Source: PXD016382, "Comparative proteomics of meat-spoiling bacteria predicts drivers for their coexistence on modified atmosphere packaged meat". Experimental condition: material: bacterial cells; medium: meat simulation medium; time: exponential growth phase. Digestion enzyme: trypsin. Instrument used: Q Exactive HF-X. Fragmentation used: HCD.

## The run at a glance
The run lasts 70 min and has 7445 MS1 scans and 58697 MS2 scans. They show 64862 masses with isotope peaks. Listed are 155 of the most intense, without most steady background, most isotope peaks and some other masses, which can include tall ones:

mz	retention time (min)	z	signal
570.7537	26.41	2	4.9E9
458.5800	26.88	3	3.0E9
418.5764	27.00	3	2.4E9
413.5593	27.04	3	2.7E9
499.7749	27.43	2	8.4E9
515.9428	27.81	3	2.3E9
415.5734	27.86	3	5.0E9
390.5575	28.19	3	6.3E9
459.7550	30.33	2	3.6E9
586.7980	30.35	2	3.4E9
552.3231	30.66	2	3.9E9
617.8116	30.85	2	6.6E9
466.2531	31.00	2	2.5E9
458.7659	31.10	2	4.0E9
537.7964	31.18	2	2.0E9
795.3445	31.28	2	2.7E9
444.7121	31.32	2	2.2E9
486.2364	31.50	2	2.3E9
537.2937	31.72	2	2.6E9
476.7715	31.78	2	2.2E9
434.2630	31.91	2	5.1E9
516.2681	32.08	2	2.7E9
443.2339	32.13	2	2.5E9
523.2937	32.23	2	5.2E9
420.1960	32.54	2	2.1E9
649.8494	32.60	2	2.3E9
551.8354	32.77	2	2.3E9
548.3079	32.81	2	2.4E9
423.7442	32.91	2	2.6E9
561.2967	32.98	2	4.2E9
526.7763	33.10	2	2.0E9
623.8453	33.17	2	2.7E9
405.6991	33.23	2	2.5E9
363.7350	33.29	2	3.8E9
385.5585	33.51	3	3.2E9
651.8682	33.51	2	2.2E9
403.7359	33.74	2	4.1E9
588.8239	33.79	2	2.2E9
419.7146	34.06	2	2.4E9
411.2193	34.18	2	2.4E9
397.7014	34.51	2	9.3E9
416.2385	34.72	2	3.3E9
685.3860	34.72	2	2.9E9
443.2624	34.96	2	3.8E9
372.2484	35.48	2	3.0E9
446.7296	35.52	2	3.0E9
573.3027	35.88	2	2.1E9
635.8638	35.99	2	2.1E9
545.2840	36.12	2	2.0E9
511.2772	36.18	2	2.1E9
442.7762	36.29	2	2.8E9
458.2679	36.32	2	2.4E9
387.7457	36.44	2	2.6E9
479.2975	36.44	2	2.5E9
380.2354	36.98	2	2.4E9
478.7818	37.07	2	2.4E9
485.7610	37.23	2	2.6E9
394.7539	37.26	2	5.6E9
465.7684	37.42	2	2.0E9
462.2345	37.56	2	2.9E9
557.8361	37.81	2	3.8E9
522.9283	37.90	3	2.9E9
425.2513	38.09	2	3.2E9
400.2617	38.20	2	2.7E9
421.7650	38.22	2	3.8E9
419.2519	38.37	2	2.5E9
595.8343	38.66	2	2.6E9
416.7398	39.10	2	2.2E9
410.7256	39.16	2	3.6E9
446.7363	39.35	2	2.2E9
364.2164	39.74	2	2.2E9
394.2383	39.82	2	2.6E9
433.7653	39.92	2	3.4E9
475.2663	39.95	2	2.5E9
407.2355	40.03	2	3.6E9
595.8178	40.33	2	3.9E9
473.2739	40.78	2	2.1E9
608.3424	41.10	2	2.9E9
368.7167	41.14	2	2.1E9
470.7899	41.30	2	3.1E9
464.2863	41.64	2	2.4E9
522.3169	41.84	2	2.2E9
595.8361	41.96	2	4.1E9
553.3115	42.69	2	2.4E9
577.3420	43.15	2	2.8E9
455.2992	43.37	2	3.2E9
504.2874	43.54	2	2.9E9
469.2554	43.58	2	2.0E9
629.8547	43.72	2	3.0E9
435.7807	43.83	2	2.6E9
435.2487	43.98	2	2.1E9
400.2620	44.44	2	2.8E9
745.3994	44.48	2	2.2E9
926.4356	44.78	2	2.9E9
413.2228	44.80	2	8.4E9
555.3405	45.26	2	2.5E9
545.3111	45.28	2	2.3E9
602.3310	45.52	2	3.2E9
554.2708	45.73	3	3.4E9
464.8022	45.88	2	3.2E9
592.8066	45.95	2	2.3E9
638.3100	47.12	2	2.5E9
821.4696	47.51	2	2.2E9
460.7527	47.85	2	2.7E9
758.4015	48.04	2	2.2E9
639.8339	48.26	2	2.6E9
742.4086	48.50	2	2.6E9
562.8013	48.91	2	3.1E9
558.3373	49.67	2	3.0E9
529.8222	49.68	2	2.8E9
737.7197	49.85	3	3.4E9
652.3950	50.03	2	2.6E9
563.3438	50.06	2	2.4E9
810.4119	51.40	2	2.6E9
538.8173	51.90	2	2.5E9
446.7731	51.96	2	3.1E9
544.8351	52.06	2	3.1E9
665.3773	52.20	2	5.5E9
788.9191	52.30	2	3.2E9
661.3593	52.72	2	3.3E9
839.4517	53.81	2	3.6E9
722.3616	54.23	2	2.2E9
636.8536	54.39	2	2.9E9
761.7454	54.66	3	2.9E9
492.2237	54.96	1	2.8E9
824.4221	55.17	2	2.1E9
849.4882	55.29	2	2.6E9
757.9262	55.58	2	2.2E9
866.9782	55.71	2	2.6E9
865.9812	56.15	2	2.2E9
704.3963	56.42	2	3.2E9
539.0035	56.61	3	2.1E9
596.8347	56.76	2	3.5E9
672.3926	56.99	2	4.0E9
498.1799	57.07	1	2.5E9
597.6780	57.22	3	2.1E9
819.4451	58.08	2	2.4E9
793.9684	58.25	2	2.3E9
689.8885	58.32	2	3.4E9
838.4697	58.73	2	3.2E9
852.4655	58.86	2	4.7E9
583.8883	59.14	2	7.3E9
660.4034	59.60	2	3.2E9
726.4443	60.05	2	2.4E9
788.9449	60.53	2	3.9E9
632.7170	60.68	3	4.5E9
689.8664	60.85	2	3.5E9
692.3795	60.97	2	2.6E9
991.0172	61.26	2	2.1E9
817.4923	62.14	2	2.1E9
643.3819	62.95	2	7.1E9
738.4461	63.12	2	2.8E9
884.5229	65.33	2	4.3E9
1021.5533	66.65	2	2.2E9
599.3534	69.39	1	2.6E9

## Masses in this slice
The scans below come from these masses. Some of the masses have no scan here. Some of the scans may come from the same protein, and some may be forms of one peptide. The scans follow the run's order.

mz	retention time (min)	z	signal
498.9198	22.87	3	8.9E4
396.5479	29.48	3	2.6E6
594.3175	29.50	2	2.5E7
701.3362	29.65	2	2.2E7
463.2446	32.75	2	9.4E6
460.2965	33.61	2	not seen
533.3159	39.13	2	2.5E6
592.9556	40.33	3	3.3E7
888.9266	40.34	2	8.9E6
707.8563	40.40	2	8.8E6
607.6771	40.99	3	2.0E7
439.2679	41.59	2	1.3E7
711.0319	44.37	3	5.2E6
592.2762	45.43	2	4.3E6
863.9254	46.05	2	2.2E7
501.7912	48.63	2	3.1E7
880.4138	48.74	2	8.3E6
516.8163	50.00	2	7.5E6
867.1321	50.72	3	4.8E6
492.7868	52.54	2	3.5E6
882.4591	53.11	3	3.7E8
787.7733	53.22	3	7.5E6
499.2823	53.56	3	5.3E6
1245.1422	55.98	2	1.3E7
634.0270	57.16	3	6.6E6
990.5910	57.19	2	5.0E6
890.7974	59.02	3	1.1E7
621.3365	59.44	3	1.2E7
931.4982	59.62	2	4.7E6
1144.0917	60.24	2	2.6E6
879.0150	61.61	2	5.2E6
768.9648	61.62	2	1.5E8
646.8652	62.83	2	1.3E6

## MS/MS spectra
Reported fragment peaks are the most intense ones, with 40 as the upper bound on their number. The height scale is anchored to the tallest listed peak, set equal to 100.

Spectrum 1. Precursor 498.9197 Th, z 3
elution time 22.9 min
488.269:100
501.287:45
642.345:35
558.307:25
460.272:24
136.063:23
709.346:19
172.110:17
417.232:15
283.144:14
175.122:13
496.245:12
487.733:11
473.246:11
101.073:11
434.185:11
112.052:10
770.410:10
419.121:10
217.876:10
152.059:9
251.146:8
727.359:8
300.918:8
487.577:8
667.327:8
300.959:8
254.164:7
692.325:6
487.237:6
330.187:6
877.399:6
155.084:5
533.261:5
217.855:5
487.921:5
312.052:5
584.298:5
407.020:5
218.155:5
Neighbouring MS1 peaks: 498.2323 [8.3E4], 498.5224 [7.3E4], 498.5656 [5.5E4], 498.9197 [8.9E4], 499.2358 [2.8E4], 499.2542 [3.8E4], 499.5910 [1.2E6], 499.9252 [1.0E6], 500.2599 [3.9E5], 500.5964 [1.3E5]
Assignments: nothing assigned
Potential peptides: not identified

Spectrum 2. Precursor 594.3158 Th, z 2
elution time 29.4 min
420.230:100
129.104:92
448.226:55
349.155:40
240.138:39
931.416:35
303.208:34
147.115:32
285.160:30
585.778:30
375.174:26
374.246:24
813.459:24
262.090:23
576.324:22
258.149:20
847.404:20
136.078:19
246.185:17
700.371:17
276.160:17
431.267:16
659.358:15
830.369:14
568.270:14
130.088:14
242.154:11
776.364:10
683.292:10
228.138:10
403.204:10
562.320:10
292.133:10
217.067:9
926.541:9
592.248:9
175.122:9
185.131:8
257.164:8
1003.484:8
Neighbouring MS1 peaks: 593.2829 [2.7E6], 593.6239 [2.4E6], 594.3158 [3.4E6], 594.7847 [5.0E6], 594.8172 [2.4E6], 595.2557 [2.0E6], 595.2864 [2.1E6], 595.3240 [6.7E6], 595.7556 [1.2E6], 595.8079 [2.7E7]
Assignments: 147.115 -> y_1, 276.160 -> y_2, 700.371 -> y_6, 813.459 -> y_7, 926.541 -> y_8, 262.090 -> b_2, 375.174 -> b_3, 129.104 -> y_1-H2O, 130.088 -> y_1-NH3, 258.149 -> y_2-H2O, 448.226 -> b_8-NH3(2+), 562.320 -> parent-CH4SO(2+)
Potential peptides:
#1 M(ox)NIISHTVEK, 99%
Protein: Pullulanase (BTBSAS_10323, A0A2X0QCU2)

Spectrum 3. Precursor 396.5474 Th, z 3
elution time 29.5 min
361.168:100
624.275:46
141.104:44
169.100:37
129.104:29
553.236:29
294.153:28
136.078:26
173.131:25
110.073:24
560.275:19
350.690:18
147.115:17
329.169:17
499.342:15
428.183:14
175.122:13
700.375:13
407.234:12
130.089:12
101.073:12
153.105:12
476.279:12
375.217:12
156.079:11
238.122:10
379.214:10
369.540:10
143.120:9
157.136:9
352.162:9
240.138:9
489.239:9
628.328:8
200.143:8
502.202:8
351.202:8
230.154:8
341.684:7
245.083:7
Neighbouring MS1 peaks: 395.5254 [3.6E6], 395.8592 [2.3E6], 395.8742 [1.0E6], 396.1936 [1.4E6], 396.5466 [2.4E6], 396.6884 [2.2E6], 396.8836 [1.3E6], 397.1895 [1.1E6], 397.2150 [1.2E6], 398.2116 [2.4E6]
Assignments: 147.115 -> y_1, 476.279 -> y_4, 700.375 -> y_6, 350.690 -> y_6(2+), 407.234 -> y_7(2+), 129.104 -> y_1-H2O, 130.089 -> y_1-NH3, 341.684 -> y_6-H2O(2+), 375.217 -> parent-CH4SO(3+), 110.073 -> H immonium
Potential peptides:
#1 M(ox)NIISHTVEK, 99%
Protein: Pullulanase (BTBSAS_10323, A0A2X0QCU2)

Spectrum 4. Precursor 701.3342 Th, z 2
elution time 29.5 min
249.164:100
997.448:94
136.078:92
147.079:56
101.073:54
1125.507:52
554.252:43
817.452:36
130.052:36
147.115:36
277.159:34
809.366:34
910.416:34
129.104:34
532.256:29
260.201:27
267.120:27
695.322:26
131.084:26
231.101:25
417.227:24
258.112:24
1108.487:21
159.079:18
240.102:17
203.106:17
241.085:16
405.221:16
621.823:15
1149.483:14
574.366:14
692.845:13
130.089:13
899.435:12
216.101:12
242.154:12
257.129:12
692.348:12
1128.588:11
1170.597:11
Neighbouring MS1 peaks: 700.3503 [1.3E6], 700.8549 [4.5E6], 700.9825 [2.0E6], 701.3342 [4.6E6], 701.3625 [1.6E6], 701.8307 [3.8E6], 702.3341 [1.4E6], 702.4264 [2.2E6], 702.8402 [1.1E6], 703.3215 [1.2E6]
Assignments: 417.227 -> y_3, 532.256 -> y_4, 695.322 -> y_5, 809.366 -> y_6, 910.416 -> y_7, 997.448 -> y_8, 1125.507 -> y_9, 277.159 -> b_2, 405.221 -> b_3, 1108.487 -> y_9-NH3, 554.252 -> y_9-H2O(2+), 249.164 -> a_2, 216.101 -> QS internal, 242.154 -> LQ internal, 101.073 -> Q immonium, 136.078 -> Y immonium
Potential peptides:
#1 YLQSTNYDNQR, 99%
Protein: GW domain-containing protein (BTBSAS_20132, A0A2X0S6A5)

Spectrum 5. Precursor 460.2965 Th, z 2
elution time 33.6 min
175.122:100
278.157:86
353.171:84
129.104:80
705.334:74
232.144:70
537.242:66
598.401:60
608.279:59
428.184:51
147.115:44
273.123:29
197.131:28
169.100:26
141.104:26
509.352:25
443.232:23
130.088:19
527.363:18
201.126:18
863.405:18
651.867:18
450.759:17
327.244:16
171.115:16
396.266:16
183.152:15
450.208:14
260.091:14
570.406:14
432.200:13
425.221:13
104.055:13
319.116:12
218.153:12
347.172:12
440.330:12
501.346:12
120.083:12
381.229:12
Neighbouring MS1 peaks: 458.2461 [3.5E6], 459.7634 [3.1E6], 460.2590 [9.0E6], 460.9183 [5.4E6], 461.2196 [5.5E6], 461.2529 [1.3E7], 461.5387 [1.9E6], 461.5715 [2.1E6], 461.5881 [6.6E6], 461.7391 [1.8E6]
Assignments: 147.115 -> y_1, 218.153 -> y_2, 327.244 -> b_3, 440.330 -> b_4, 130.088 -> y_1-NH3, 201.126 -> y_2-NH3, 120.083 -> F immonium
Potential peptides:
#1 KVVLFNAK picked at isotope +1, 40%
Protein: Ascorbate-specific PTS system EIIA component (RAK27_03125, A0AAW9JM43, Carnobacterium maltaromaticum), if the peptide is right

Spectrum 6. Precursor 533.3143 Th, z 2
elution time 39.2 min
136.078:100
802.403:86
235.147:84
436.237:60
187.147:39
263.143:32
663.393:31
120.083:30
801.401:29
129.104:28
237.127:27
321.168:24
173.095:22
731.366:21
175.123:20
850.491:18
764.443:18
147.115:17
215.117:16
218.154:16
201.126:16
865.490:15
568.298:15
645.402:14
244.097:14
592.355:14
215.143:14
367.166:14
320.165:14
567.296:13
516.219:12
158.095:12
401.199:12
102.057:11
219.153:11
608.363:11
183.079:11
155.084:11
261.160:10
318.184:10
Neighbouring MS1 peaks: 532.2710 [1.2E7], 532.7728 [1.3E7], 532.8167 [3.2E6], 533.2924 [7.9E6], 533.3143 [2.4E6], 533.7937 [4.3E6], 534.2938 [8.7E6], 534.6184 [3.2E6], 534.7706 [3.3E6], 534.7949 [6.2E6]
Assignments: nothing assigned
Potential peptides: unidentified

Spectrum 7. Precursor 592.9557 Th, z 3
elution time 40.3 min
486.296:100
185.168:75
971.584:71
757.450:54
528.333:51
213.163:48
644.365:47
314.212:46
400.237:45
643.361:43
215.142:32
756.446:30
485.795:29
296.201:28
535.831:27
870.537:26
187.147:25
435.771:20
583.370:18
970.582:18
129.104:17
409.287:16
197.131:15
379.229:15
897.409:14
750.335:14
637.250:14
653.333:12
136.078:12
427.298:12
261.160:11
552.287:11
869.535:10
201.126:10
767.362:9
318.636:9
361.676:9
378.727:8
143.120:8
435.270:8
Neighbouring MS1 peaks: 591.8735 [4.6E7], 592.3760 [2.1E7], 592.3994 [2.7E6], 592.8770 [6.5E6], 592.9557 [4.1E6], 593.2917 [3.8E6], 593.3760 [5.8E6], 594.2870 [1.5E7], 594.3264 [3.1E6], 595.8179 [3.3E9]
Assignments: 261.160 -> y_2, 552.287 -> y_4, 653.333 -> y_5, 897.409 -> y_7, 767.362 -> b_6, 129.104 -> y_1-H2O, 637.250 -> b_5-NH3, 318.636 -> b_5-H2O(2+), 750.335 -> b_6-NH3, 136.078 -> Y immonium
Potential peptides:
#1 QLDHC(cam)LLDETYQNK, 90%
Protein: UDP-N-acetylglucosamine--N-acetylmuramyl-(pentapeptide) pyrophosphoryl-undecaprenol N-acetylglucosamine transferase (murG, A0A1D2JR26)
Apparently also in the isolation window: LVTLLDKPAGR/2 at m/z 591.87, with 213.163 -> b_2, 314.212 -> b_3, 400.237 -> y_4, 427.298 -> b_4, 528.333 -> y_5, 643.361 -> y_6, 756.446 -> y_7, 869.535 -> y_8, 970.582 -> y_9

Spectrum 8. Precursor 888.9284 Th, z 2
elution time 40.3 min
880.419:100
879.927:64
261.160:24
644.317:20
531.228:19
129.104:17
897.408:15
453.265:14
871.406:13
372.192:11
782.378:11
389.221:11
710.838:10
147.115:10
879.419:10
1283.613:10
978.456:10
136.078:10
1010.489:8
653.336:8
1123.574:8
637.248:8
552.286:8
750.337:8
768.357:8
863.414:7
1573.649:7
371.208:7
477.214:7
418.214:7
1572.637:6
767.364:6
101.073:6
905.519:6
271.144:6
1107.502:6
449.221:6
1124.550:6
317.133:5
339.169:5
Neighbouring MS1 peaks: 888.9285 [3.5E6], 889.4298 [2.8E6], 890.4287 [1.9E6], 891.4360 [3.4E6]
Same neutral mass as scan 7, at another charge and at about the same time. Shared peaks include that scan's b_6, y_2, y_4, y_5 and y_7.
Assignments: 147.115 -> y_1, 261.160 -> y_2, 389.221 -> y_3, 552.286 -> y_4, 653.336 -> y_5, 782.378 -> y_6, 897.408 -> y_7, 1010.489 -> y_8, 1123.574 -> y_9, 1283.613 -> y_10, 710.838 -> y_11(2+), 768.357 -> y_12(2+), 767.364 -> b_6, 129.104 -> y_1-H2O, 371.208 -> y_3-H2O, 372.192 -> y_3-NH3, 339.169 -> b_3-H2O, 477.214 -> b_4-NH3, 637.248 -> b_5-NH3, 750.337 -> b_6-NH3, 863.414 -> b_7-NH3, 978.456 -> b_8-NH3, 1107.502 -> b_9-NH3, 101.073 -> a_1, 879.927 -> parent-H2O(2+), 880.419 -> parent-NH3(2+), 136.078 -> Y immonium
Potential peptides:
#1 QLDHC(cam)LLDETYQNK, 99%
Protein: UDP-N-acetylglucosamine--N-acetylmuramyl-(pentapeptide) pyrophosphoryl-undecaprenol N-acetylglucosamine transferase (murG, A0A1D2JR26)

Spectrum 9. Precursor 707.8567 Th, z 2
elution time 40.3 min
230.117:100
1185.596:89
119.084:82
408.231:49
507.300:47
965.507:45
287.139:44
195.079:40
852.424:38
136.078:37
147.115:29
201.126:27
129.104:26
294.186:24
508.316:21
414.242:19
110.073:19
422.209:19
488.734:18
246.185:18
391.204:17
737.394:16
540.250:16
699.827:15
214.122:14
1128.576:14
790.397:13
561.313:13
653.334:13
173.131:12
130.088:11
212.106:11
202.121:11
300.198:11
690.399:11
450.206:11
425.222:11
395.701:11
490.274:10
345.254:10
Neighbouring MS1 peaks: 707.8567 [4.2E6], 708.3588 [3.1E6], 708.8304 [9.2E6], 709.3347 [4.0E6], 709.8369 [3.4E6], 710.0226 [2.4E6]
Assignments: 147.115 -> y_1, 246.185 -> y_2, 345.254 -> y_3, 508.316 -> y_4, 737.394 -> y_6, 852.424 -> y_7, 965.507 -> y_8, 1128.576 -> y_9, 1185.596 -> y_10, 230.117 -> b_2, 287.139 -> b_3, 450.206 -> b_4, 129.104 -> y_1-H2O, 130.088 -> y_1-NH3, 212.106 -> b_2-H2O, 202.121 -> a_2, 422.209 -> a_4, 136.078 -> Y immonium
Potential peptides:
#1 TQGYIDNDYVVK, 99%
Protein: GW domain-containing protein (BTBSAS_20132, A0A2X0S6A5)

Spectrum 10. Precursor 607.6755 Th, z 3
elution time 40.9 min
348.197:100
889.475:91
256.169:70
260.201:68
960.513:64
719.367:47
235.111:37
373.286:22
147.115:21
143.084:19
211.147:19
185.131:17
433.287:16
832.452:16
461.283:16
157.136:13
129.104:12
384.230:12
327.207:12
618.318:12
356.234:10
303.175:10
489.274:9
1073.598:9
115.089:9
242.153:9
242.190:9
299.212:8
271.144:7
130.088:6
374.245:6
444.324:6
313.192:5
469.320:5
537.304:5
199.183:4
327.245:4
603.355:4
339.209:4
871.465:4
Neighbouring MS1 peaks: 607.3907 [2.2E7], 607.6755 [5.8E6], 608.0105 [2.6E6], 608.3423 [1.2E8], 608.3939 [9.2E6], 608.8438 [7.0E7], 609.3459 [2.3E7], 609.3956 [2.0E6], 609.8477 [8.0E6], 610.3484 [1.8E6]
Assignments: 147.115 -> y_1, 603.355 -> y_6, 211.147 -> b_2, 130.088 -> y_1-NH3
Potential peptides:
#1 IPTVIHEQNSVAGLTNK, 60%
Protein: UDP-N-acetylglucosamine--N-acetylmuramyl-(pentapeptide) pyrophosphoryl-undecaprenol N-acetylglucosamine transferase (murG, A0A1D2JR26), if the peptide is right

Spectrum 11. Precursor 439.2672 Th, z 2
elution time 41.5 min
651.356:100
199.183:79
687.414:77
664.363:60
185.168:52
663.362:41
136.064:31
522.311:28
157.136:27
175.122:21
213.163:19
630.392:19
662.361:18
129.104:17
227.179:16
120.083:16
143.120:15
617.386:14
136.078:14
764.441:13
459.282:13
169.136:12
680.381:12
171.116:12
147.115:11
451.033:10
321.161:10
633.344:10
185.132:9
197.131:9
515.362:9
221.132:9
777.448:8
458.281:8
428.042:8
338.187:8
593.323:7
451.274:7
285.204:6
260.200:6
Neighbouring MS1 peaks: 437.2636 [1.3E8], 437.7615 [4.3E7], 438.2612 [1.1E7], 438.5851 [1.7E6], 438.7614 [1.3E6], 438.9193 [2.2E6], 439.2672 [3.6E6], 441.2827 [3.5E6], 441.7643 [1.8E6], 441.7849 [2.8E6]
Assignments: 175.122 -> y_1, 338.187 -> y_2, 451.274 -> y_3, 522.311 -> y_4, 651.356 -> y_5, 764.441 -> y_6, 227.179 -> b_2, 321.161 -> y_2-NH3, 633.344 -> y_5-H2O, 199.183 -> a_2, 136.078 -> Y immonium
Potential peptides:
#1 LIEAIYR, 99%
Protein: GW domain-containing protein (BTBSAS_20132, A0A2X0S6A5)

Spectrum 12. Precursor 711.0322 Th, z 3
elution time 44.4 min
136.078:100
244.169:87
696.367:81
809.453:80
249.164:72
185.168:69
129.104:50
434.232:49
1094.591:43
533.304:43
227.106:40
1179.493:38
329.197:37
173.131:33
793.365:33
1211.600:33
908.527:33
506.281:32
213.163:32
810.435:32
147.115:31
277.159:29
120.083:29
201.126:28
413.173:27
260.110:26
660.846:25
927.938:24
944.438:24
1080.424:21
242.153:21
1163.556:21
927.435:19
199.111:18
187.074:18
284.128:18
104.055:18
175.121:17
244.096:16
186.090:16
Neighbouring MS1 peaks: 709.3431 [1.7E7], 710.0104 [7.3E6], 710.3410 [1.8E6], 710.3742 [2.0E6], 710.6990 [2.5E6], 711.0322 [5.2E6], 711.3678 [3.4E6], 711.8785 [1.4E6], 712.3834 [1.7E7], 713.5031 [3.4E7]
Assignments: 147.115 -> y_1, 434.232 -> y_4, 533.304 -> y_5, 696.367 -> y_6, 809.453 -> y_7, 908.527 -> y_8, 1094.591 -> y_10, 660.846 -> y_12(2+), 129.104 -> y_1-H2O, 793.365 -> b_6-NH3, 284.128 -> PEG internal, 413.173 -> PEGE internal, 120.083 -> F immonium, 136.078 -> Y immonium
Potential peptides:
#1 QFKQDYPEGEVLYVGTEK picked at isotope +1, 90%
Protein: UDP-N-acetylglucosamine--N-acetylmuramyl-(pentapeptide) pyrophosphoryl-undecaprenol N-acetylglucosamine transferase (murG, A0A1D2JR26)

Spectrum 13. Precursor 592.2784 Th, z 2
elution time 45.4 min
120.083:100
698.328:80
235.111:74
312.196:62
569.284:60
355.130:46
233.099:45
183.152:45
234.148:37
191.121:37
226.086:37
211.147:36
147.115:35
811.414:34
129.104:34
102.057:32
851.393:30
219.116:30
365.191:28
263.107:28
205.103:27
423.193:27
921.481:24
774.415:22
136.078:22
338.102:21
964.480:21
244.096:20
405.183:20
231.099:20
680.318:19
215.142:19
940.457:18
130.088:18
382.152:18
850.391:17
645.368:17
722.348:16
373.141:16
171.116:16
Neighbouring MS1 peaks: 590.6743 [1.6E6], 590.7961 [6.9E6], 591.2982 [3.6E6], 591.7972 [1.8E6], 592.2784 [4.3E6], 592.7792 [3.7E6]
Assignments: 147.115 -> y_1, 234.148 -> y_2, 365.191 -> y_3, 569.284 -> y_5, 698.328 -> y_6, 811.414 -> y_7, 940.457 -> y_8, 244.096 -> b_2, 373.141 -> b_3, 129.104 -> y_1-H2O, 130.088 -> y_1-NH3, 680.318 -> y_6-H2O, 226.086 -> b_2-H2O, 355.130 -> b_3-H2O, 102.057 -> a_1, 120.083 -> F immonium
Potential peptides:
#1 ENEIEGFMSK, 99%
Protein: YdbS-like PH domain-containing protein (BTBSAS_10297, A0A2X0QCS3)

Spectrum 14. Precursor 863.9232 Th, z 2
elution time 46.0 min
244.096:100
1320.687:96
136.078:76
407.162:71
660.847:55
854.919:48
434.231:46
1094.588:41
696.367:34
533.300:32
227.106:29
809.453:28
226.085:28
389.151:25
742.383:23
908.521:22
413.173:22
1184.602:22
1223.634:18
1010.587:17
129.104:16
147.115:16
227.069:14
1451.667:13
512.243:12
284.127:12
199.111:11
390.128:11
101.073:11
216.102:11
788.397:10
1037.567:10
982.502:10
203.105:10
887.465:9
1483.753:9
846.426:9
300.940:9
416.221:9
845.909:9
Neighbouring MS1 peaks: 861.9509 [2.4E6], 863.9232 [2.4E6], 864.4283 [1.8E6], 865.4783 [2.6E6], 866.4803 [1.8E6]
Assignments: 147.115 -> y_1, 434.231 -> y_4, 533.300 -> y_5, 696.367 -> y_6, 809.453 -> y_7, 908.521 -> y_8, 1037.567 -> y_9, 1094.588 -> y_10, 1223.634 -> y_11, 1320.687 -> y_12, 660.847 -> y_12(2+), 1483.753 -> y_13, 742.383 -> y_13(2+), 244.096 -> b_2, 407.162 -> b_3, 129.104 -> y_1-H2O, 416.221 -> y_4-H2O, 226.085 -> b_2-H2O, 227.069 -> b_2-NH3, 389.151 -> b_3-H2O, 101.073 -> a_1, 216.102 -> a_2, 854.919 -> parent-H2O(2+), 199.111 -> PE-CO internal, 227.106 -> PE internal, 284.127 -> PEG internal, 413.173 -> PEGE internal, 512.243 -> PEGEV internal, 136.078 -> Y immonium
Potential peptides:
#1 QDYPEGEVLYVGTEK, 99%
Protein: UDP-N-acetylglucosamine--N-acetylmuramyl-(pentapeptide) pyrophosphoryl-undecaprenol N-acetylglucosamine transferase (murG, A0A1D2JR26)

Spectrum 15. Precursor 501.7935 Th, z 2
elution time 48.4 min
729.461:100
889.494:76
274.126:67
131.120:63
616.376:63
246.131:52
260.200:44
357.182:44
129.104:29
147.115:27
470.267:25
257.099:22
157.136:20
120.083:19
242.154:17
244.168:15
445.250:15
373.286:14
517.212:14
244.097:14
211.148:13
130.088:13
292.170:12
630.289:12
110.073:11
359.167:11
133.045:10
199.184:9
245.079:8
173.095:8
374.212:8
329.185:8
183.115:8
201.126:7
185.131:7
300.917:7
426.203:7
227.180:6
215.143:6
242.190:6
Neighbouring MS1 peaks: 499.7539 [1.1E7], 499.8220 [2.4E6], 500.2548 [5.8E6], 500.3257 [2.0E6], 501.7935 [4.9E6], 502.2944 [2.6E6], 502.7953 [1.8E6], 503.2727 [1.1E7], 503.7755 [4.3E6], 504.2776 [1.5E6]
Assignments: 147.115 -> y_1, 260.200 -> y_2, 373.286 -> y_3, 616.376 -> y_6, 729.461 -> y_7, 889.494 -> y_8, 445.250 -> y_8(2+), 274.126 -> b_2, 129.104 -> y_1-H2O, 130.088 -> y_1-NH3, 242.190 -> y_2-H2O, 246.131 -> a_2, 157.136 -> AI-CO internal, 185.131 -> AI internal, 199.184 -> IL-CO internal, 227.180 -> IL internal, 242.154 -> GAI internal, 244.097 -> DGA internal, 357.182 -> IDGA internal, 133.045 -> C(cam) immonium
Potential peptides:
#1 IC(cam)IDGAILK, 99%
Protein: Glutaminase (glsA, A0A1D2KID4)

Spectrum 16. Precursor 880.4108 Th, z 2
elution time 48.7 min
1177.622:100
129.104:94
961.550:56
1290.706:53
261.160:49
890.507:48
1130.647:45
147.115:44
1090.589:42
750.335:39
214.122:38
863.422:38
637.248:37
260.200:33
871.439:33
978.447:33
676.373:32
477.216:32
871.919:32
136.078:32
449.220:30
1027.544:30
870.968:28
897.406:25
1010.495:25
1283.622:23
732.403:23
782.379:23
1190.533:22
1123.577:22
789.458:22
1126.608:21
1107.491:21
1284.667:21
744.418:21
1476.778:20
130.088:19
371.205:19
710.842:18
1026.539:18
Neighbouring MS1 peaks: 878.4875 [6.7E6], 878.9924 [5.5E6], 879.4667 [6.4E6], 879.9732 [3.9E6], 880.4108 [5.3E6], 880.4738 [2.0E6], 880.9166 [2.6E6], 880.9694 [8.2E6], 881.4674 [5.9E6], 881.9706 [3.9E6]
Compared with scan 8, this peptide measures about 17.04 Da lighter. The peaks in common include that scan's y_1, y_2, y_6, y_7, y_8, y_9, y_10 and y_11(2+). Moved by the same mass: scan 8's b_6 to 750.335.
Assignments: 147.115 -> y_1, 261.160 -> y_2, 782.379 -> y_6, 897.406 -> y_7, 1010.495 -> y_8, 1123.577 -> y_9, 1283.622 -> y_10, 710.842 -> y_11(2+), 477.216 -> b_4, 637.248 -> b_5, 750.335 -> b_6, 863.422 -> b_7, 978.447 -> b_8, 1107.491 -> b_9, 129.104 -> y_1-H2O, 130.088 -> y_1-NH3, 1190.533 -> b_10-H2O, 449.220 -> a_4, 136.078 -> Y immonium
Potential peptides:
#1 (pyro)-QLDHC(cam)LLDETYQNK, 99%
Protein: UDP-N-acetylglucosamine--N-acetylmuramyl-(pentapeptide) pyrophosphoryl-undecaprenol N-acetylglucosamine transferase (murG, A0A1D2JR26)
Apparently also in the isolation window: VNAGELSEATIETATVR/2 at m/z 880.97, with 214.122 -> b_2, 676.373 -> y_6, 789.458 -> y_7, 890.507 -> y_8, 961.550 -> y_9, 1090.589 -> y_10, 1177.622 -> y_11, 1290.706 -> y_12, 1476.778 -> y_14

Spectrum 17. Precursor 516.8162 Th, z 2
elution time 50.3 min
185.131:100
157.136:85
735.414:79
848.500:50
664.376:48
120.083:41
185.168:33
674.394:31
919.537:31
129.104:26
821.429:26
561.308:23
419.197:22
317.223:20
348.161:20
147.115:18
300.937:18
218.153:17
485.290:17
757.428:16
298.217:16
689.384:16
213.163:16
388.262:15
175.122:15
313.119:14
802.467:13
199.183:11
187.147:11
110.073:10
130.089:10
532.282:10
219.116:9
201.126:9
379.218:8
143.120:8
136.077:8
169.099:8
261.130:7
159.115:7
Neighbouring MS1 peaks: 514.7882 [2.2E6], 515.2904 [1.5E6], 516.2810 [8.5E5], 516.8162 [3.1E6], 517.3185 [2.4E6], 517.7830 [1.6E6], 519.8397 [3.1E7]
Assignments: 147.115 -> y_1, 218.153 -> y_2, 317.223 -> y_3, 388.262 -> y_4, 664.376 -> y_6, 735.414 -> y_7, 848.500 -> y_8, 919.537 -> y_9, 185.131 -> b_2, 298.217 -> b_3, 129.104 -> y_1-H2O, 130.089 -> y_1-NH3, 201.126 -> y_2-NH3, 157.136 -> a_2, 219.116 -> AF internal, 348.161 -> AFE internal, 419.197 -> AFEA internal, 120.083 -> F immonium
Potential peptides:
#1 IAIAFEAVAK, 99%
Protein: UDP-N-acetylglucosamine--N-acetylmuramyl-(pentapeptide) pyrophosphoryl-undecaprenol N-acetylglucosamine transferase (murG, A0A1D2JR26)

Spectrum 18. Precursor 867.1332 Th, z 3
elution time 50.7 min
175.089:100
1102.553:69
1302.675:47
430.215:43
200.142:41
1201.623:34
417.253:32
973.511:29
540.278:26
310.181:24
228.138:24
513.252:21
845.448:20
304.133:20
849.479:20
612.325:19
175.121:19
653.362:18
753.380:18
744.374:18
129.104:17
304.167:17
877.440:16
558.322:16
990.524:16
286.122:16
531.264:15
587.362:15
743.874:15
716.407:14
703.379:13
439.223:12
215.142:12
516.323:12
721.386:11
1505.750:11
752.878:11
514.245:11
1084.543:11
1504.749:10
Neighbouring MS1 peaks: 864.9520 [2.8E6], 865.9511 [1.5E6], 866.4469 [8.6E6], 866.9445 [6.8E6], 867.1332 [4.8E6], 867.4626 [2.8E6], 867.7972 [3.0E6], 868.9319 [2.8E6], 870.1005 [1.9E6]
Assignments: 877.440 -> y_8, 439.223 -> y_8(2+), 990.524 -> y_9, 228.138 -> b_3, 430.215 -> y_8-H2O(2+), 129.104 -> a_2, 200.142 -> a_3
Potential peptides:
#1 GVATTPHNIQLTQTFIEEQTGVSK, 60%
Protein: Uncharacterized protein (CNY62_02495, A0A1D2K9E6), if the peptide is right

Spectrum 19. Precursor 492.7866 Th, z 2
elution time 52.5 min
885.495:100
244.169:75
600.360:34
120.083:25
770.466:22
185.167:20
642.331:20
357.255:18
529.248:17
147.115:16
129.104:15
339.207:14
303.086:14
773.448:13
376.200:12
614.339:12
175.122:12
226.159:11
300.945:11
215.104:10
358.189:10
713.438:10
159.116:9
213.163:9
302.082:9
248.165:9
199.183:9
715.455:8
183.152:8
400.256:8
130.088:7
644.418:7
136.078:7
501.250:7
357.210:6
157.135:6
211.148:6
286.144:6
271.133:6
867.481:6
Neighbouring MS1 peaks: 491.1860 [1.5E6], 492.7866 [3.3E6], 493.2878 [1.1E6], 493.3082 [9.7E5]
Assignments: 147.115 -> y_1, 244.169 -> y_2, 357.255 -> y_3, 600.360 -> y_5, 713.438 -> y_6, 770.466 -> y_7, 885.495 -> y_8, 215.104 -> b_2, 129.104 -> y_1-H2O, 130.088 -> y_1-NH3, 226.159 -> y_2-H2O, 183.152 -> LP-CO internal, 211.148 -> LP internal, 286.144 -> N(deam)GL internal
Potential peptides:
#1 VN(deam)GLGWLPK, 99%
Protein: GW domain-containing protein (BTBSAS_20132, A0A2X0S6A5)

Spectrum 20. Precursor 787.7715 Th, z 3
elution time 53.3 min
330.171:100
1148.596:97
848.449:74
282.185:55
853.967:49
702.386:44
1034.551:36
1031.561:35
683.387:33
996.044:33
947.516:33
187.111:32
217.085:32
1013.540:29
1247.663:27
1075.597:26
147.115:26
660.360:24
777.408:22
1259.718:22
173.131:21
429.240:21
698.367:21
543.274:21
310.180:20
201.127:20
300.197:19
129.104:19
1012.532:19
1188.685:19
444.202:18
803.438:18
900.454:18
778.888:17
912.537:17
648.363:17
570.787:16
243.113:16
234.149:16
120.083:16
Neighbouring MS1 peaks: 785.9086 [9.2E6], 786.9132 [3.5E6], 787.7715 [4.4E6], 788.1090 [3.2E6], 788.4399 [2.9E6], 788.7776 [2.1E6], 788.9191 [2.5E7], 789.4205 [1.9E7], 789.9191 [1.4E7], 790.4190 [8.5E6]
Assignments: 147.115 -> y_1, 310.180 -> y_2, 683.387 -> y_5, 912.537 -> y_7, 1075.597 -> y_8, 1188.685 -> y_9, 1259.718 -> y_10, 803.438 -> y_14(2+), 853.967 -> y_15(2+), 996.044 -> y_18(2+), 1031.561 -> y_19(2+), 187.111 -> b_2, 300.197 -> b_3, 129.104 -> y_1-H2O, 282.185 -> b_3-H2O, 1013.540 -> b_11-H2O, 243.113 -> AGN internal
Potential peptides:
#1 VSIAGNITSSTAALYTKPYLYK, 99%
Protein: GW domain-containing protein (BTBSAS_20132, A0A2X0S6A5)

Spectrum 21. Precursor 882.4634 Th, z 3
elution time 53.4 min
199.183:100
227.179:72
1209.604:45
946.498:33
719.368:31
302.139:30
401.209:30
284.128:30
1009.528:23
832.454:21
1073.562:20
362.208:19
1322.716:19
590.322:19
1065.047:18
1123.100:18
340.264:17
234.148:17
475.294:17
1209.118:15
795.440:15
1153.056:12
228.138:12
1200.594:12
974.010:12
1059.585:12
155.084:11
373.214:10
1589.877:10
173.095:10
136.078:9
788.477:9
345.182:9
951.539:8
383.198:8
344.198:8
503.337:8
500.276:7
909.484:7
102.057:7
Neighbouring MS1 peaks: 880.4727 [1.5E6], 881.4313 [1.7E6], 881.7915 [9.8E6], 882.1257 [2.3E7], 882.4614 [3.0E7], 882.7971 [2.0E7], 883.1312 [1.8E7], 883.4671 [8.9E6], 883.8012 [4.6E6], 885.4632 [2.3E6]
Assignments: 503.337 -> y_4, 788.477 -> y_7, 951.539 -> y_8, 1322.716 -> y_11, 1589.877 -> y_14, 795.440 -> y_14(2+), 909.484 -> y_16(2+), 974.010 -> y_17(2+), 1009.528 -> y_18(2+), 1073.562 -> y_19(2+), 1123.100 -> y_20(2+), 173.095 -> b_2, 302.139 -> b_3, 401.209 -> b_4, 500.276 -> b_5, 1065.047 -> y_19-NH3(2+), 155.084 -> b_2-H2O, 284.128 -> b_3-H2O, 383.198 -> b_4-H2O, 373.214 -> a_4, 228.138 -> VQ internal, 102.057 -> E immonium, 136.078 -> Y immonium
Potential peptides:
#1 ATEVVQAENNPAVLEEYGLDLSKR, 99%
Protein: UDP-N-acetylglucosamine--N-acetylmuramyl-(pentapeptide) pyrophosphoryl-undecaprenol N-acetylglucosamine transferase (murG, A0A1D2JR26)
Apparently also in the isolation window: IILATTEHTLDSC(cam)ELNLEDIQSK/3 at m/z 881.79, with 227.179 -> b_2, 234.148 -> y_2, 340.264 -> b_3, 362.208 -> y_3, 475.294 -> y_4, 590.322 -> y_5, 719.368 -> y_6, 832.454 -> y_7, 946.498 -> y_8, 1059.585 -> y_9

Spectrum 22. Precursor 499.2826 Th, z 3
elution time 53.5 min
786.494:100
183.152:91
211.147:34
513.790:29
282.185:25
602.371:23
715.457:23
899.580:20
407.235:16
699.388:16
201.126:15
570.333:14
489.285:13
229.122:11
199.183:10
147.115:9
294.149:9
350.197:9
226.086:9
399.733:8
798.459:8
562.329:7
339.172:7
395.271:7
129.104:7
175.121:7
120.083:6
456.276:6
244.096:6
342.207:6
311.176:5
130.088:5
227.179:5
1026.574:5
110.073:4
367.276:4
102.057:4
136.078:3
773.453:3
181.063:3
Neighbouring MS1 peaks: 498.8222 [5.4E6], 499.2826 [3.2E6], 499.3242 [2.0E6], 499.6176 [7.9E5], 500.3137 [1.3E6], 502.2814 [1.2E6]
Assignments: 147.115 -> y_1, 562.329 -> y_5, 699.388 -> y_6, 350.197 -> y_6(2+), 798.459 -> y_7, 399.733 -> y_7(2+), 456.276 -> y_8(2+), 1026.574 -> y_9, 513.790 -> y_9(2+), 570.333 -> y_10(2+), 244.096 -> b_2, 129.104 -> y_1-H2O, 130.088 -> y_1-NH3, 226.086 -> b_2-H2O, 339.172 -> b_3-H2O, 102.057 -> a_1, 342.207 -> LID internal, 110.073 -> H immonium
Potential peptides:
#1 ENLIDLVHNSTLK, 99%
Protein: Glutaminase (glsA, A0A1D2KID4)

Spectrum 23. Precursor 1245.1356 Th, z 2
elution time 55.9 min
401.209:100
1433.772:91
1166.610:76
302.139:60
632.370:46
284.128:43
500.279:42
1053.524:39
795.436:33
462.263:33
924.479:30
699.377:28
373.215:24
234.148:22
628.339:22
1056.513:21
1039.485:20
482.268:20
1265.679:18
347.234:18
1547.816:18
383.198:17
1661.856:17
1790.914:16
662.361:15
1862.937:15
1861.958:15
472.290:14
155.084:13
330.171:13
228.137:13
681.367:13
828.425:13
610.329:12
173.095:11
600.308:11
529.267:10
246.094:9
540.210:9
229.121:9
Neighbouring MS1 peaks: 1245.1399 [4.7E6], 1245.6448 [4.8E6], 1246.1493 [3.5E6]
Compared with scan 21, the neutral mass is about 156.11 Da lighter. Recurring here: that scan's b_2, b_3, b_4 and b_5. Moved by the same mass: scan 21's y_4 to 347.234 (y_3 here), y_7 to 632.370 (y_6 here), y_8 to 795.436 (y_7 here), y_11 to 1166.610 (y_10 here), y_14 to 1433.772 (y_13 here).
Assignments: 234.148 -> y_2, 347.234 -> y_3, 462.263 -> y_4, 632.370 -> y_6, 795.436 -> y_7, 924.479 -> y_8, 1053.524 -> y_9, 1166.610 -> y_10, 1265.679 -> y_11, 1433.772 -> y_13, 1547.816 -> y_14, 1661.856 -> y_15, 1790.914 -> y_16, 1861.958 -> y_17, 173.095 -> b_2, 302.139 -> b_3, 401.209 -> b_4, 500.279 -> b_5, 628.339 -> b_6, 699.377 -> b_7, 828.425 -> b_8, 1056.513 -> b_10, 155.084 -> b_2-H2O, 284.128 -> b_3-H2O, 383.198 -> b_4-H2O, 482.268 -> b_5-H2O, 610.329 -> b_6-H2O, 681.367 -> b_7-H2O, 1039.485 -> b_10-NH3, 373.215 -> a_4, 228.137 -> VQ internal, 229.121 -> EV internal, 330.171 -> TEV internal
Potential peptides:
#1 ATEVVQAENNPAVLEEYGLDLSK, 90%
Protein: UDP-N-acetylglucosamine--N-acetylmuramyl-(pentapeptide) pyrophosphoryl-undecaprenol N-acetylglucosamine transferase (murG, A0A1D2JR26)

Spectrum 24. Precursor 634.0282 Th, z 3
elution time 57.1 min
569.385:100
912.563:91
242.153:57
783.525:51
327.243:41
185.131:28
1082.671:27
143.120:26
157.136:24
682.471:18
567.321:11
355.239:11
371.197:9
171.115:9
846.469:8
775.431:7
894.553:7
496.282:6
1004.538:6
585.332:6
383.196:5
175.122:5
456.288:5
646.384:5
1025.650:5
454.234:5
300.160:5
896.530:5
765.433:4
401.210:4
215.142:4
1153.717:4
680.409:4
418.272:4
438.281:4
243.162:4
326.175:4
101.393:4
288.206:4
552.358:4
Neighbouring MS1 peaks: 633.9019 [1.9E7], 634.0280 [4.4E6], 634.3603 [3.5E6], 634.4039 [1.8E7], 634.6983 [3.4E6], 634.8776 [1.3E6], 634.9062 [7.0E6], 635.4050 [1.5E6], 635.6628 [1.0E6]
Assignments: 418.272 -> y_4, 646.384 -> y_6, 775.431 -> y_7, 846.469 -> y_8, 1004.538 -> y_10, 300.160 -> b_3, 896.530 -> b_8, 765.433 -> b_7-H2O, 215.142 -> a_2
Potential peptides:
#1 EIGRVDLLSAAEEVSLAK, 90%
Protein: RNA polymerase sigma factor SigA (sigA, A0A1D2LHL7)
Apparently also in the isolation window: LAGIETIPAIIR/2 at m/z 633.90, with 175.122 -> y_1, 185.131 -> b_2, 242.153 -> b_3, 288.206 -> y_2, 355.239 -> b_4, 569.385 -> y_5, 585.332 -> b_6, 682.471 -> y_6, 912.563 -> y_8, 1025.650 -> y_9, 1082.671 -> y_10, 1153.717 -> y_11

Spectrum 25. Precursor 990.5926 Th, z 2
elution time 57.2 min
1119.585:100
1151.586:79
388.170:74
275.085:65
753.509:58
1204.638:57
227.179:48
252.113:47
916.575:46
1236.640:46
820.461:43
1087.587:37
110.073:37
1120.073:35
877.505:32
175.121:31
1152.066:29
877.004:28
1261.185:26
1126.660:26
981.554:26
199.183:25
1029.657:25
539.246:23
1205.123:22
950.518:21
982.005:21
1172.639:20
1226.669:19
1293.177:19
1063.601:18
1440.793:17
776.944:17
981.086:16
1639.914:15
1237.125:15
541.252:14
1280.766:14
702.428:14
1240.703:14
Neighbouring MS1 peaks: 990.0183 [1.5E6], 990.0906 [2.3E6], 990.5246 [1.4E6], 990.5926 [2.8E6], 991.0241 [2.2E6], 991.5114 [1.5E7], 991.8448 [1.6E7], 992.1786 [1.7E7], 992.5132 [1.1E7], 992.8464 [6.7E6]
Assignments: 175.121 -> y_1, 753.509 -> y_7, 916.575 -> y_8, 1029.657 -> y_9, 1280.766 -> y_12, 776.944 -> y_16(2+), 1639.914 -> y_17, 820.461 -> y_17(2+), 877.004 -> y_18(2+), 227.179 -> b_2, 950.518 -> b_11, 1063.601 -> b_12, 1226.669 -> b_13, 199.183 -> a_2, 981.086 -> parent-H2O(2+), 252.113 -> GGH internal, 110.073 -> H immonium, 877.505 -> y_18(2+) M+1
Potential peptides:
#1 LLISGGGTGGHIYPALALIR picked at isotope +1, 90%
Protein: UDP-N-acetylglucosamine--N-acetylmuramyl-(pentapeptide) pyrophosphoryl-undecaprenol N-acetylglucosamine transferase (murG, A0A1D2JR26)

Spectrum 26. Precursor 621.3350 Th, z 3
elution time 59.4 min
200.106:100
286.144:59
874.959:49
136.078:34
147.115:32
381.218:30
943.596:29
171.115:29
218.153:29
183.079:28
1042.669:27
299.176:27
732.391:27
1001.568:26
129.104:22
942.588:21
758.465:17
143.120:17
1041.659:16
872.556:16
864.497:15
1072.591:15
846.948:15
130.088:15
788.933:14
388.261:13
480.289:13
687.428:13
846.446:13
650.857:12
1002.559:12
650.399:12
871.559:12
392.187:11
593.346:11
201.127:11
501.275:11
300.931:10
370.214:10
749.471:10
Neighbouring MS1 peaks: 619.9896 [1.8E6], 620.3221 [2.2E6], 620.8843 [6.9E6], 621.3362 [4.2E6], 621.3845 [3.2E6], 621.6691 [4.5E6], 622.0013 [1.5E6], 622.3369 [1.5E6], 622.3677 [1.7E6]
Assignments: 147.115 -> y_1, 218.153 -> y_2, 381.218 -> y_3, 480.289 -> y_4, 650.399 -> y_6, 749.471 -> y_7, 864.497 -> y_8, 1072.591 -> y_10, 593.346 -> y_11(2+), 650.857 -> y_12(2+), 732.391 -> y_13(2+), 788.933 -> y_14(2+), 846.446 -> y_15(2+), 874.959 -> y_16(2+), 171.115 -> b_2, 286.144 -> b_3, 129.104 -> y_1-H2O, 130.088 -> y_1-NH3, 201.127 -> y_2-NH3, 143.120 -> a_2, 392.187 -> DLY internal, 136.078 -> Y immonium, 846.948 -> y_15(2+) M+1
Potential peptides:
#1 IGDLYDLAHDVGIVYAK, 99%
Protein: GW domain-containing protein (BTBSAS_20132, A0A2X0S6A5)
Apparently also in the isolation window: AQVALAWLLQK/2 at m/z 620.88, with 200.106 -> b_2, 299.176 -> b_3, 370.214 -> b_4, 388.261 -> y_3, 687.428 -> y_5, 758.465 -> y_6, 942.588 -> y_8, 1041.659 -> y_9

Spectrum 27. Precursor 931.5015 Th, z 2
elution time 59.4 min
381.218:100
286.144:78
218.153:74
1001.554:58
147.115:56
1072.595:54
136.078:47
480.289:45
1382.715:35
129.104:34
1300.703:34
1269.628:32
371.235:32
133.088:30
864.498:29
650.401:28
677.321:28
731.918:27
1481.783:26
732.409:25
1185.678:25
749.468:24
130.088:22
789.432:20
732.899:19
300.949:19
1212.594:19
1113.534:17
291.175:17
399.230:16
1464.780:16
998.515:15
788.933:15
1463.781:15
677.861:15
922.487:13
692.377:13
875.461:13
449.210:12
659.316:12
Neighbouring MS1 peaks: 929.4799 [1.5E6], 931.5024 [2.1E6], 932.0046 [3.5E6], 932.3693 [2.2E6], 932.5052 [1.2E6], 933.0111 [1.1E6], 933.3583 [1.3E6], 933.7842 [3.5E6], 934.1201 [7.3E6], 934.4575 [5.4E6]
The same neutral mass as scan 26, in a different charge state and at about the same time. The peaks in common include scan 26's y_2, y_3, y_4, y_6, y_7, y_8, y_10 and y_14(2+).
Assignments: 147.115 -> y_1, 218.153 -> y_2, 381.218 -> y_3, 480.289 -> y_4, 650.401 -> y_6, 749.468 -> y_7, 864.498 -> y_8, 1001.554 -> y_9, 1072.595 -> y_10, 1185.678 -> y_11, 1300.703 -> y_12, 1463.781 -> y_13, 788.933 -> y_14(2+), 286.144 -> b_3, 399.230 -> b_4, 677.321 -> b_6, 998.515 -> b_9, 1113.534 -> b_10, 1269.628 -> b_12, 1382.715 -> b_13, 1481.783 -> b_14, 129.104 -> y_1-H2O, 130.088 -> y_1-NH3, 659.316 -> b_6-H2O, 371.235 -> a_4, 449.210 -> GDLY internal, 136.078 -> Y immonium, 789.432 -> y_14(2+) M+1, 1464.780 -> y_13 M+1
Potential peptides:
#1 IGDLYDLAHDVGIVYAK, 99%
Protein: GW domain-containing protein (BTBSAS_20132, A0A2X0S6A5)

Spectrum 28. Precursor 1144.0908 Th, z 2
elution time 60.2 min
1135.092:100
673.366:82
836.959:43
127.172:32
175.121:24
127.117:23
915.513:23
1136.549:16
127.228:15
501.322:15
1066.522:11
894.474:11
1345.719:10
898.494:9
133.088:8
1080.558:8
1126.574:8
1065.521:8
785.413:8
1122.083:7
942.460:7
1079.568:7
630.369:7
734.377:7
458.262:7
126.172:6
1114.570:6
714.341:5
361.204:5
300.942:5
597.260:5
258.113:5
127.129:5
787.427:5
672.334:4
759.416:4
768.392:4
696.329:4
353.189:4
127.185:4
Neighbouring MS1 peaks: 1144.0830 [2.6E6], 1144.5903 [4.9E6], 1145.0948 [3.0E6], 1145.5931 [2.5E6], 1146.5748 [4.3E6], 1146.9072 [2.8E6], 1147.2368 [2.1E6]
Assignments: 175.121 -> y_1, 501.322 -> y_4, 630.369 -> y_5, 759.416 -> y_6, 915.513 -> y_7, 1345.719 -> y_11, 673.366 -> y_11(2+), 787.427 -> y_13(2+), 836.959 -> y_14(2+), 894.474 -> y_15(2+), 1079.568 -> y_18(2+), 258.113 -> b_2, 714.341 -> b_6, 942.460 -> b_8, 898.494 -> y_7-NH3, 1114.570 -> y_9-NH3, 353.189 -> b_3-H2O, 597.260 -> b_5-H2O, 696.329 -> b_6-H2O, 1135.092 -> parent-H2O(2+)
Potential peptides:
#1 EQLEDVLDTLTDREENVLR, 99%
Protein: RNA polymerase sigma factor SigA (sigA, A0A1D2LHL7)

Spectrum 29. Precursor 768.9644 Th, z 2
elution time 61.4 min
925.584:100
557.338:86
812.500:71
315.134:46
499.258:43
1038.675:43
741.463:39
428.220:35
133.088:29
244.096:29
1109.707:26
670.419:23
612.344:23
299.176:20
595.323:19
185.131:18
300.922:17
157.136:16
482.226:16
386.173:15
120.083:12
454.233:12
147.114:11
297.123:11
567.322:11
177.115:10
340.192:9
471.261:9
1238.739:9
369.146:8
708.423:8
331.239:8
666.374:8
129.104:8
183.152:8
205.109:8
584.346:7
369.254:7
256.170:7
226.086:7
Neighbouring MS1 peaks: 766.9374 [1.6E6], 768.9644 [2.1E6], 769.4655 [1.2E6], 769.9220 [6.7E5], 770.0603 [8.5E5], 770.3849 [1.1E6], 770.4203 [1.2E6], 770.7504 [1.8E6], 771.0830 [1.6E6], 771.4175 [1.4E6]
Assignments: 147.114 -> y_1, 331.239 -> y_3, 557.338 -> y_5, 670.419 -> y_6, 741.463 -> y_7, 812.500 -> y_8, 925.584 -> y_9, 1038.675 -> y_10, 1109.707 -> y_11, 185.131 -> b_2, 299.176 -> b_3, 428.220 -> b_4, 499.258 -> b_5, 612.344 -> b_6, 129.104 -> y_1-H2O, 157.136 -> a_2, 471.261 -> a_5, 584.346 -> a_6, 226.086 -> NE-H2O internal, 244.096 -> NE internal, 256.170 -> IAA internal, 297.123 -> NEA-H2O internal, 315.134 -> NEA internal, 340.192 -> LPE internal, 369.254 -> AIIA internal
Potential peptides:
#1 ALNEAIIAALPELAK, 99%
Protein: UDP-N-acetylglucosamine--N-acetylmuramyl-(pentapeptide) pyrophosphoryl-undecaprenol N-acetylglucosamine transferase (murG, A0A1D2JR26)

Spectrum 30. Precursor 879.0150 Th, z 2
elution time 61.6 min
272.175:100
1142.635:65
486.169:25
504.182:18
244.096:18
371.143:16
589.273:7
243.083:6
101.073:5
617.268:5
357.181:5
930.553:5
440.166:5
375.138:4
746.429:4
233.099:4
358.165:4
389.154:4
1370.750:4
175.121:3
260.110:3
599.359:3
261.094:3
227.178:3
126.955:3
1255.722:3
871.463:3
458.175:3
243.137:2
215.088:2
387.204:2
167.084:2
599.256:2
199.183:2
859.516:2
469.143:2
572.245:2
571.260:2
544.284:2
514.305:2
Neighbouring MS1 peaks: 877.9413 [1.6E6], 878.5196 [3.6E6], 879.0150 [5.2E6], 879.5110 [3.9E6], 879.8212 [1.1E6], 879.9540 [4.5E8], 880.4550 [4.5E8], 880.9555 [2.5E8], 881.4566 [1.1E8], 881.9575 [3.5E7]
Assignments: nothing assigned
Potential peptides: unassigned

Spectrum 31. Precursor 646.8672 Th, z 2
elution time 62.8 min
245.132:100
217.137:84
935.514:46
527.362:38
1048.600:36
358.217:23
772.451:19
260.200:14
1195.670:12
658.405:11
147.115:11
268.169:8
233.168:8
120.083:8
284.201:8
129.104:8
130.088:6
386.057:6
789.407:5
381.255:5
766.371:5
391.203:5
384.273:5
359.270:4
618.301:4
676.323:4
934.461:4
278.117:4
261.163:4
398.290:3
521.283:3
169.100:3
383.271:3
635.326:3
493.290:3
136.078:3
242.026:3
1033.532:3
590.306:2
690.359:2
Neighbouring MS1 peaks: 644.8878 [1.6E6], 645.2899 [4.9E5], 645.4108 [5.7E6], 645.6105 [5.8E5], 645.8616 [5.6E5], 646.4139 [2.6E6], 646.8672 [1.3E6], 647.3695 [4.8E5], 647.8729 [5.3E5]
Assignments: 147.115 -> y_1, 260.200 -> y_2, 359.270 -> y_3, 527.362 -> y_5, 658.405 -> y_6, 772.451 -> y_7, 935.514 -> y_8, 1048.600 -> y_9, 1195.670 -> y_10, 245.132 -> b_2, 358.217 -> b_3, 521.283 -> b_4, 635.326 -> b_5, 766.371 -> b_6, 934.461 -> b_8, 1033.532 -> b_9, 129.104 -> y_1-H2O, 130.088 -> y_1-NH3, 618.301 -> b_5-NH3, 217.137 -> a_2, 493.290 -> a_4, 169.100 -> PA internal, 233.168 -> FI-CO internal, 261.163 -> FI internal, 268.169 -> PAV internal, 278.117 -> YN internal, 284.201 -> AVL internal, 381.255 -> PAVL internal, 391.203 -> IYN internal, 120.083 -> F immonium, 136.078 -> Y immonium
Potential peptides:
#1 PFIYNMPAVLK, 99%
Protein: UDP-N-acetylglucosamine--N-acetylmuramyl-(pentapeptide) pyrophosphoryl-undecaprenol N-acetylglucosamine transferase (murG, A0A1D2JR26)

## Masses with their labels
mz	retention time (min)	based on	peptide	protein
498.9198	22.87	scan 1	not assigned	-
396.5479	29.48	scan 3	M(ox)NIISHTVEK	Pullulanase (A0A2X0QCU2)
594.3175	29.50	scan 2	M(ox)NIISHTVEK	Pullulanase (A0A2X0QCU2)
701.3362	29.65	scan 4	YLQSTNYDNQR	GW domain-containing protein (A0A2X0S6A5)
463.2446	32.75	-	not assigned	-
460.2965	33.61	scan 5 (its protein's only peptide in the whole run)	KVVLFNAK picked at isotope +1 (only a guess)	Ascorbate-specific PTS system EIIA component (A0AAW9JM43), if the peptide is right (rests on one peptide)
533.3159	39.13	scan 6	not assigned	-
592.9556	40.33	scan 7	QLDHC(cam)LLDETYQNK	murG
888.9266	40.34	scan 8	QLDHC(cam)LLDETYQNK	murG
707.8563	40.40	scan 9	TQGYIDNDYVVK	GW domain-containing protein (A0A2X0S6A5)
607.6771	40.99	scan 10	IPTVIHEQNSVAGLTNK (uncertain)	murG, if the peptide is right
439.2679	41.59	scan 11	LIEAIYR	GW domain-containing protein (A0A2X0S6A5)
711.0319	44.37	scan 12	QFKQDYPEGEVLYVGTEK picked at isotope +1	murG
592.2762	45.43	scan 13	ENEIEGFMSK	YdbS-like PH domain-containing protein (A0A2X0QCS3)
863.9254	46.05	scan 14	QDYPEGEVLYVGTEK	murG
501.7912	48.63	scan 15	IC(cam)IDGAILK	glsA
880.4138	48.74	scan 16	(pyro)-QLDHC(cam)LLDETYQNK	murG
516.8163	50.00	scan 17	IAIAFEAVAK	murG
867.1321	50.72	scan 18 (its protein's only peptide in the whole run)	GVATTPHNIQLTQTFIEEQTGVSK (uncertain)	Uncharacterized protein (A0A1D2K9E6), if the peptide is right (rests on one peptide)
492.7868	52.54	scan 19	VN(deam)GLGWLPK	GW domain-containing protein (A0A2X0S6A5)
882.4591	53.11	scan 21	ATEVVQAENNPAVLEEYGLDLSKR	murG
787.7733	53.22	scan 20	VSIAGNITSSTAALYTKPYLYK	GW domain-containing protein (A0A2X0S6A5)
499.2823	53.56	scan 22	ENLIDLVHNSTLK	glsA
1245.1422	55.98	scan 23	ATEVVQAENNPAVLEEYGLDLSK	murG
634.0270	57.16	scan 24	EIGRVDLLSAAEEVSLAK	sigA
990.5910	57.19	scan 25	LLISGGGTGGHIYPALALIR picked at isotope +1	murG
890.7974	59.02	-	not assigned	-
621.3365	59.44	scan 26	IGDLYDLAHDVGIVYAK	GW domain-containing protein (A0A2X0S6A5)
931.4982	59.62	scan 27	IGDLYDLAHDVGIVYAK	GW domain-containing protein (A0A2X0S6A5)
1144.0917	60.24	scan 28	EQLEDVLDTLTDREENVLR	sigA
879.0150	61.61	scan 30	not assigned	-
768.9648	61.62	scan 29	ALNEAIIAALPELAK	murG
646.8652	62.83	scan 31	PFIYNMPAVLK	murG

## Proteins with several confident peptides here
- Scans 4, 9, 11, 19, 20, 26 and 27: 6 peptides of GW domain-containing protein (BTBSAS_20132, A0A2X0S6A5). These scans cover residues 150-161, 200-221, 253-261, 426-432, 440-450 and 463-479 of its 509 residues.
- Scans 7, 8, 12, 14, 16, 17, 21, 23, 25, 29 and 31: 9 peptides of UDP-N-acetylglucosamine--N-acetylmuramyl-(pentapeptide) pyrophosphoryl-undecaprenol N-acetylglucosamine transferase (murG, A0A1D2JR26). These scans cover residues 3-40, 141-150, 165-188, 201-215, 248-258 and 324-337 of its 363 residues. Scan 10 may belong here too.
- Scans 15 and 22: 2 peptides of Glutaminase (glsA, A0A1D2KID4). These scans cover residues 3-15 and 215-223 of its 307 residues.
- Scans 24 and 28: 2 peptides of RNA polymerase sigma factor SigA (sigA, A0A1D2LHL7). These scans cover residues 99-116 and 292-310 of its 362 residues.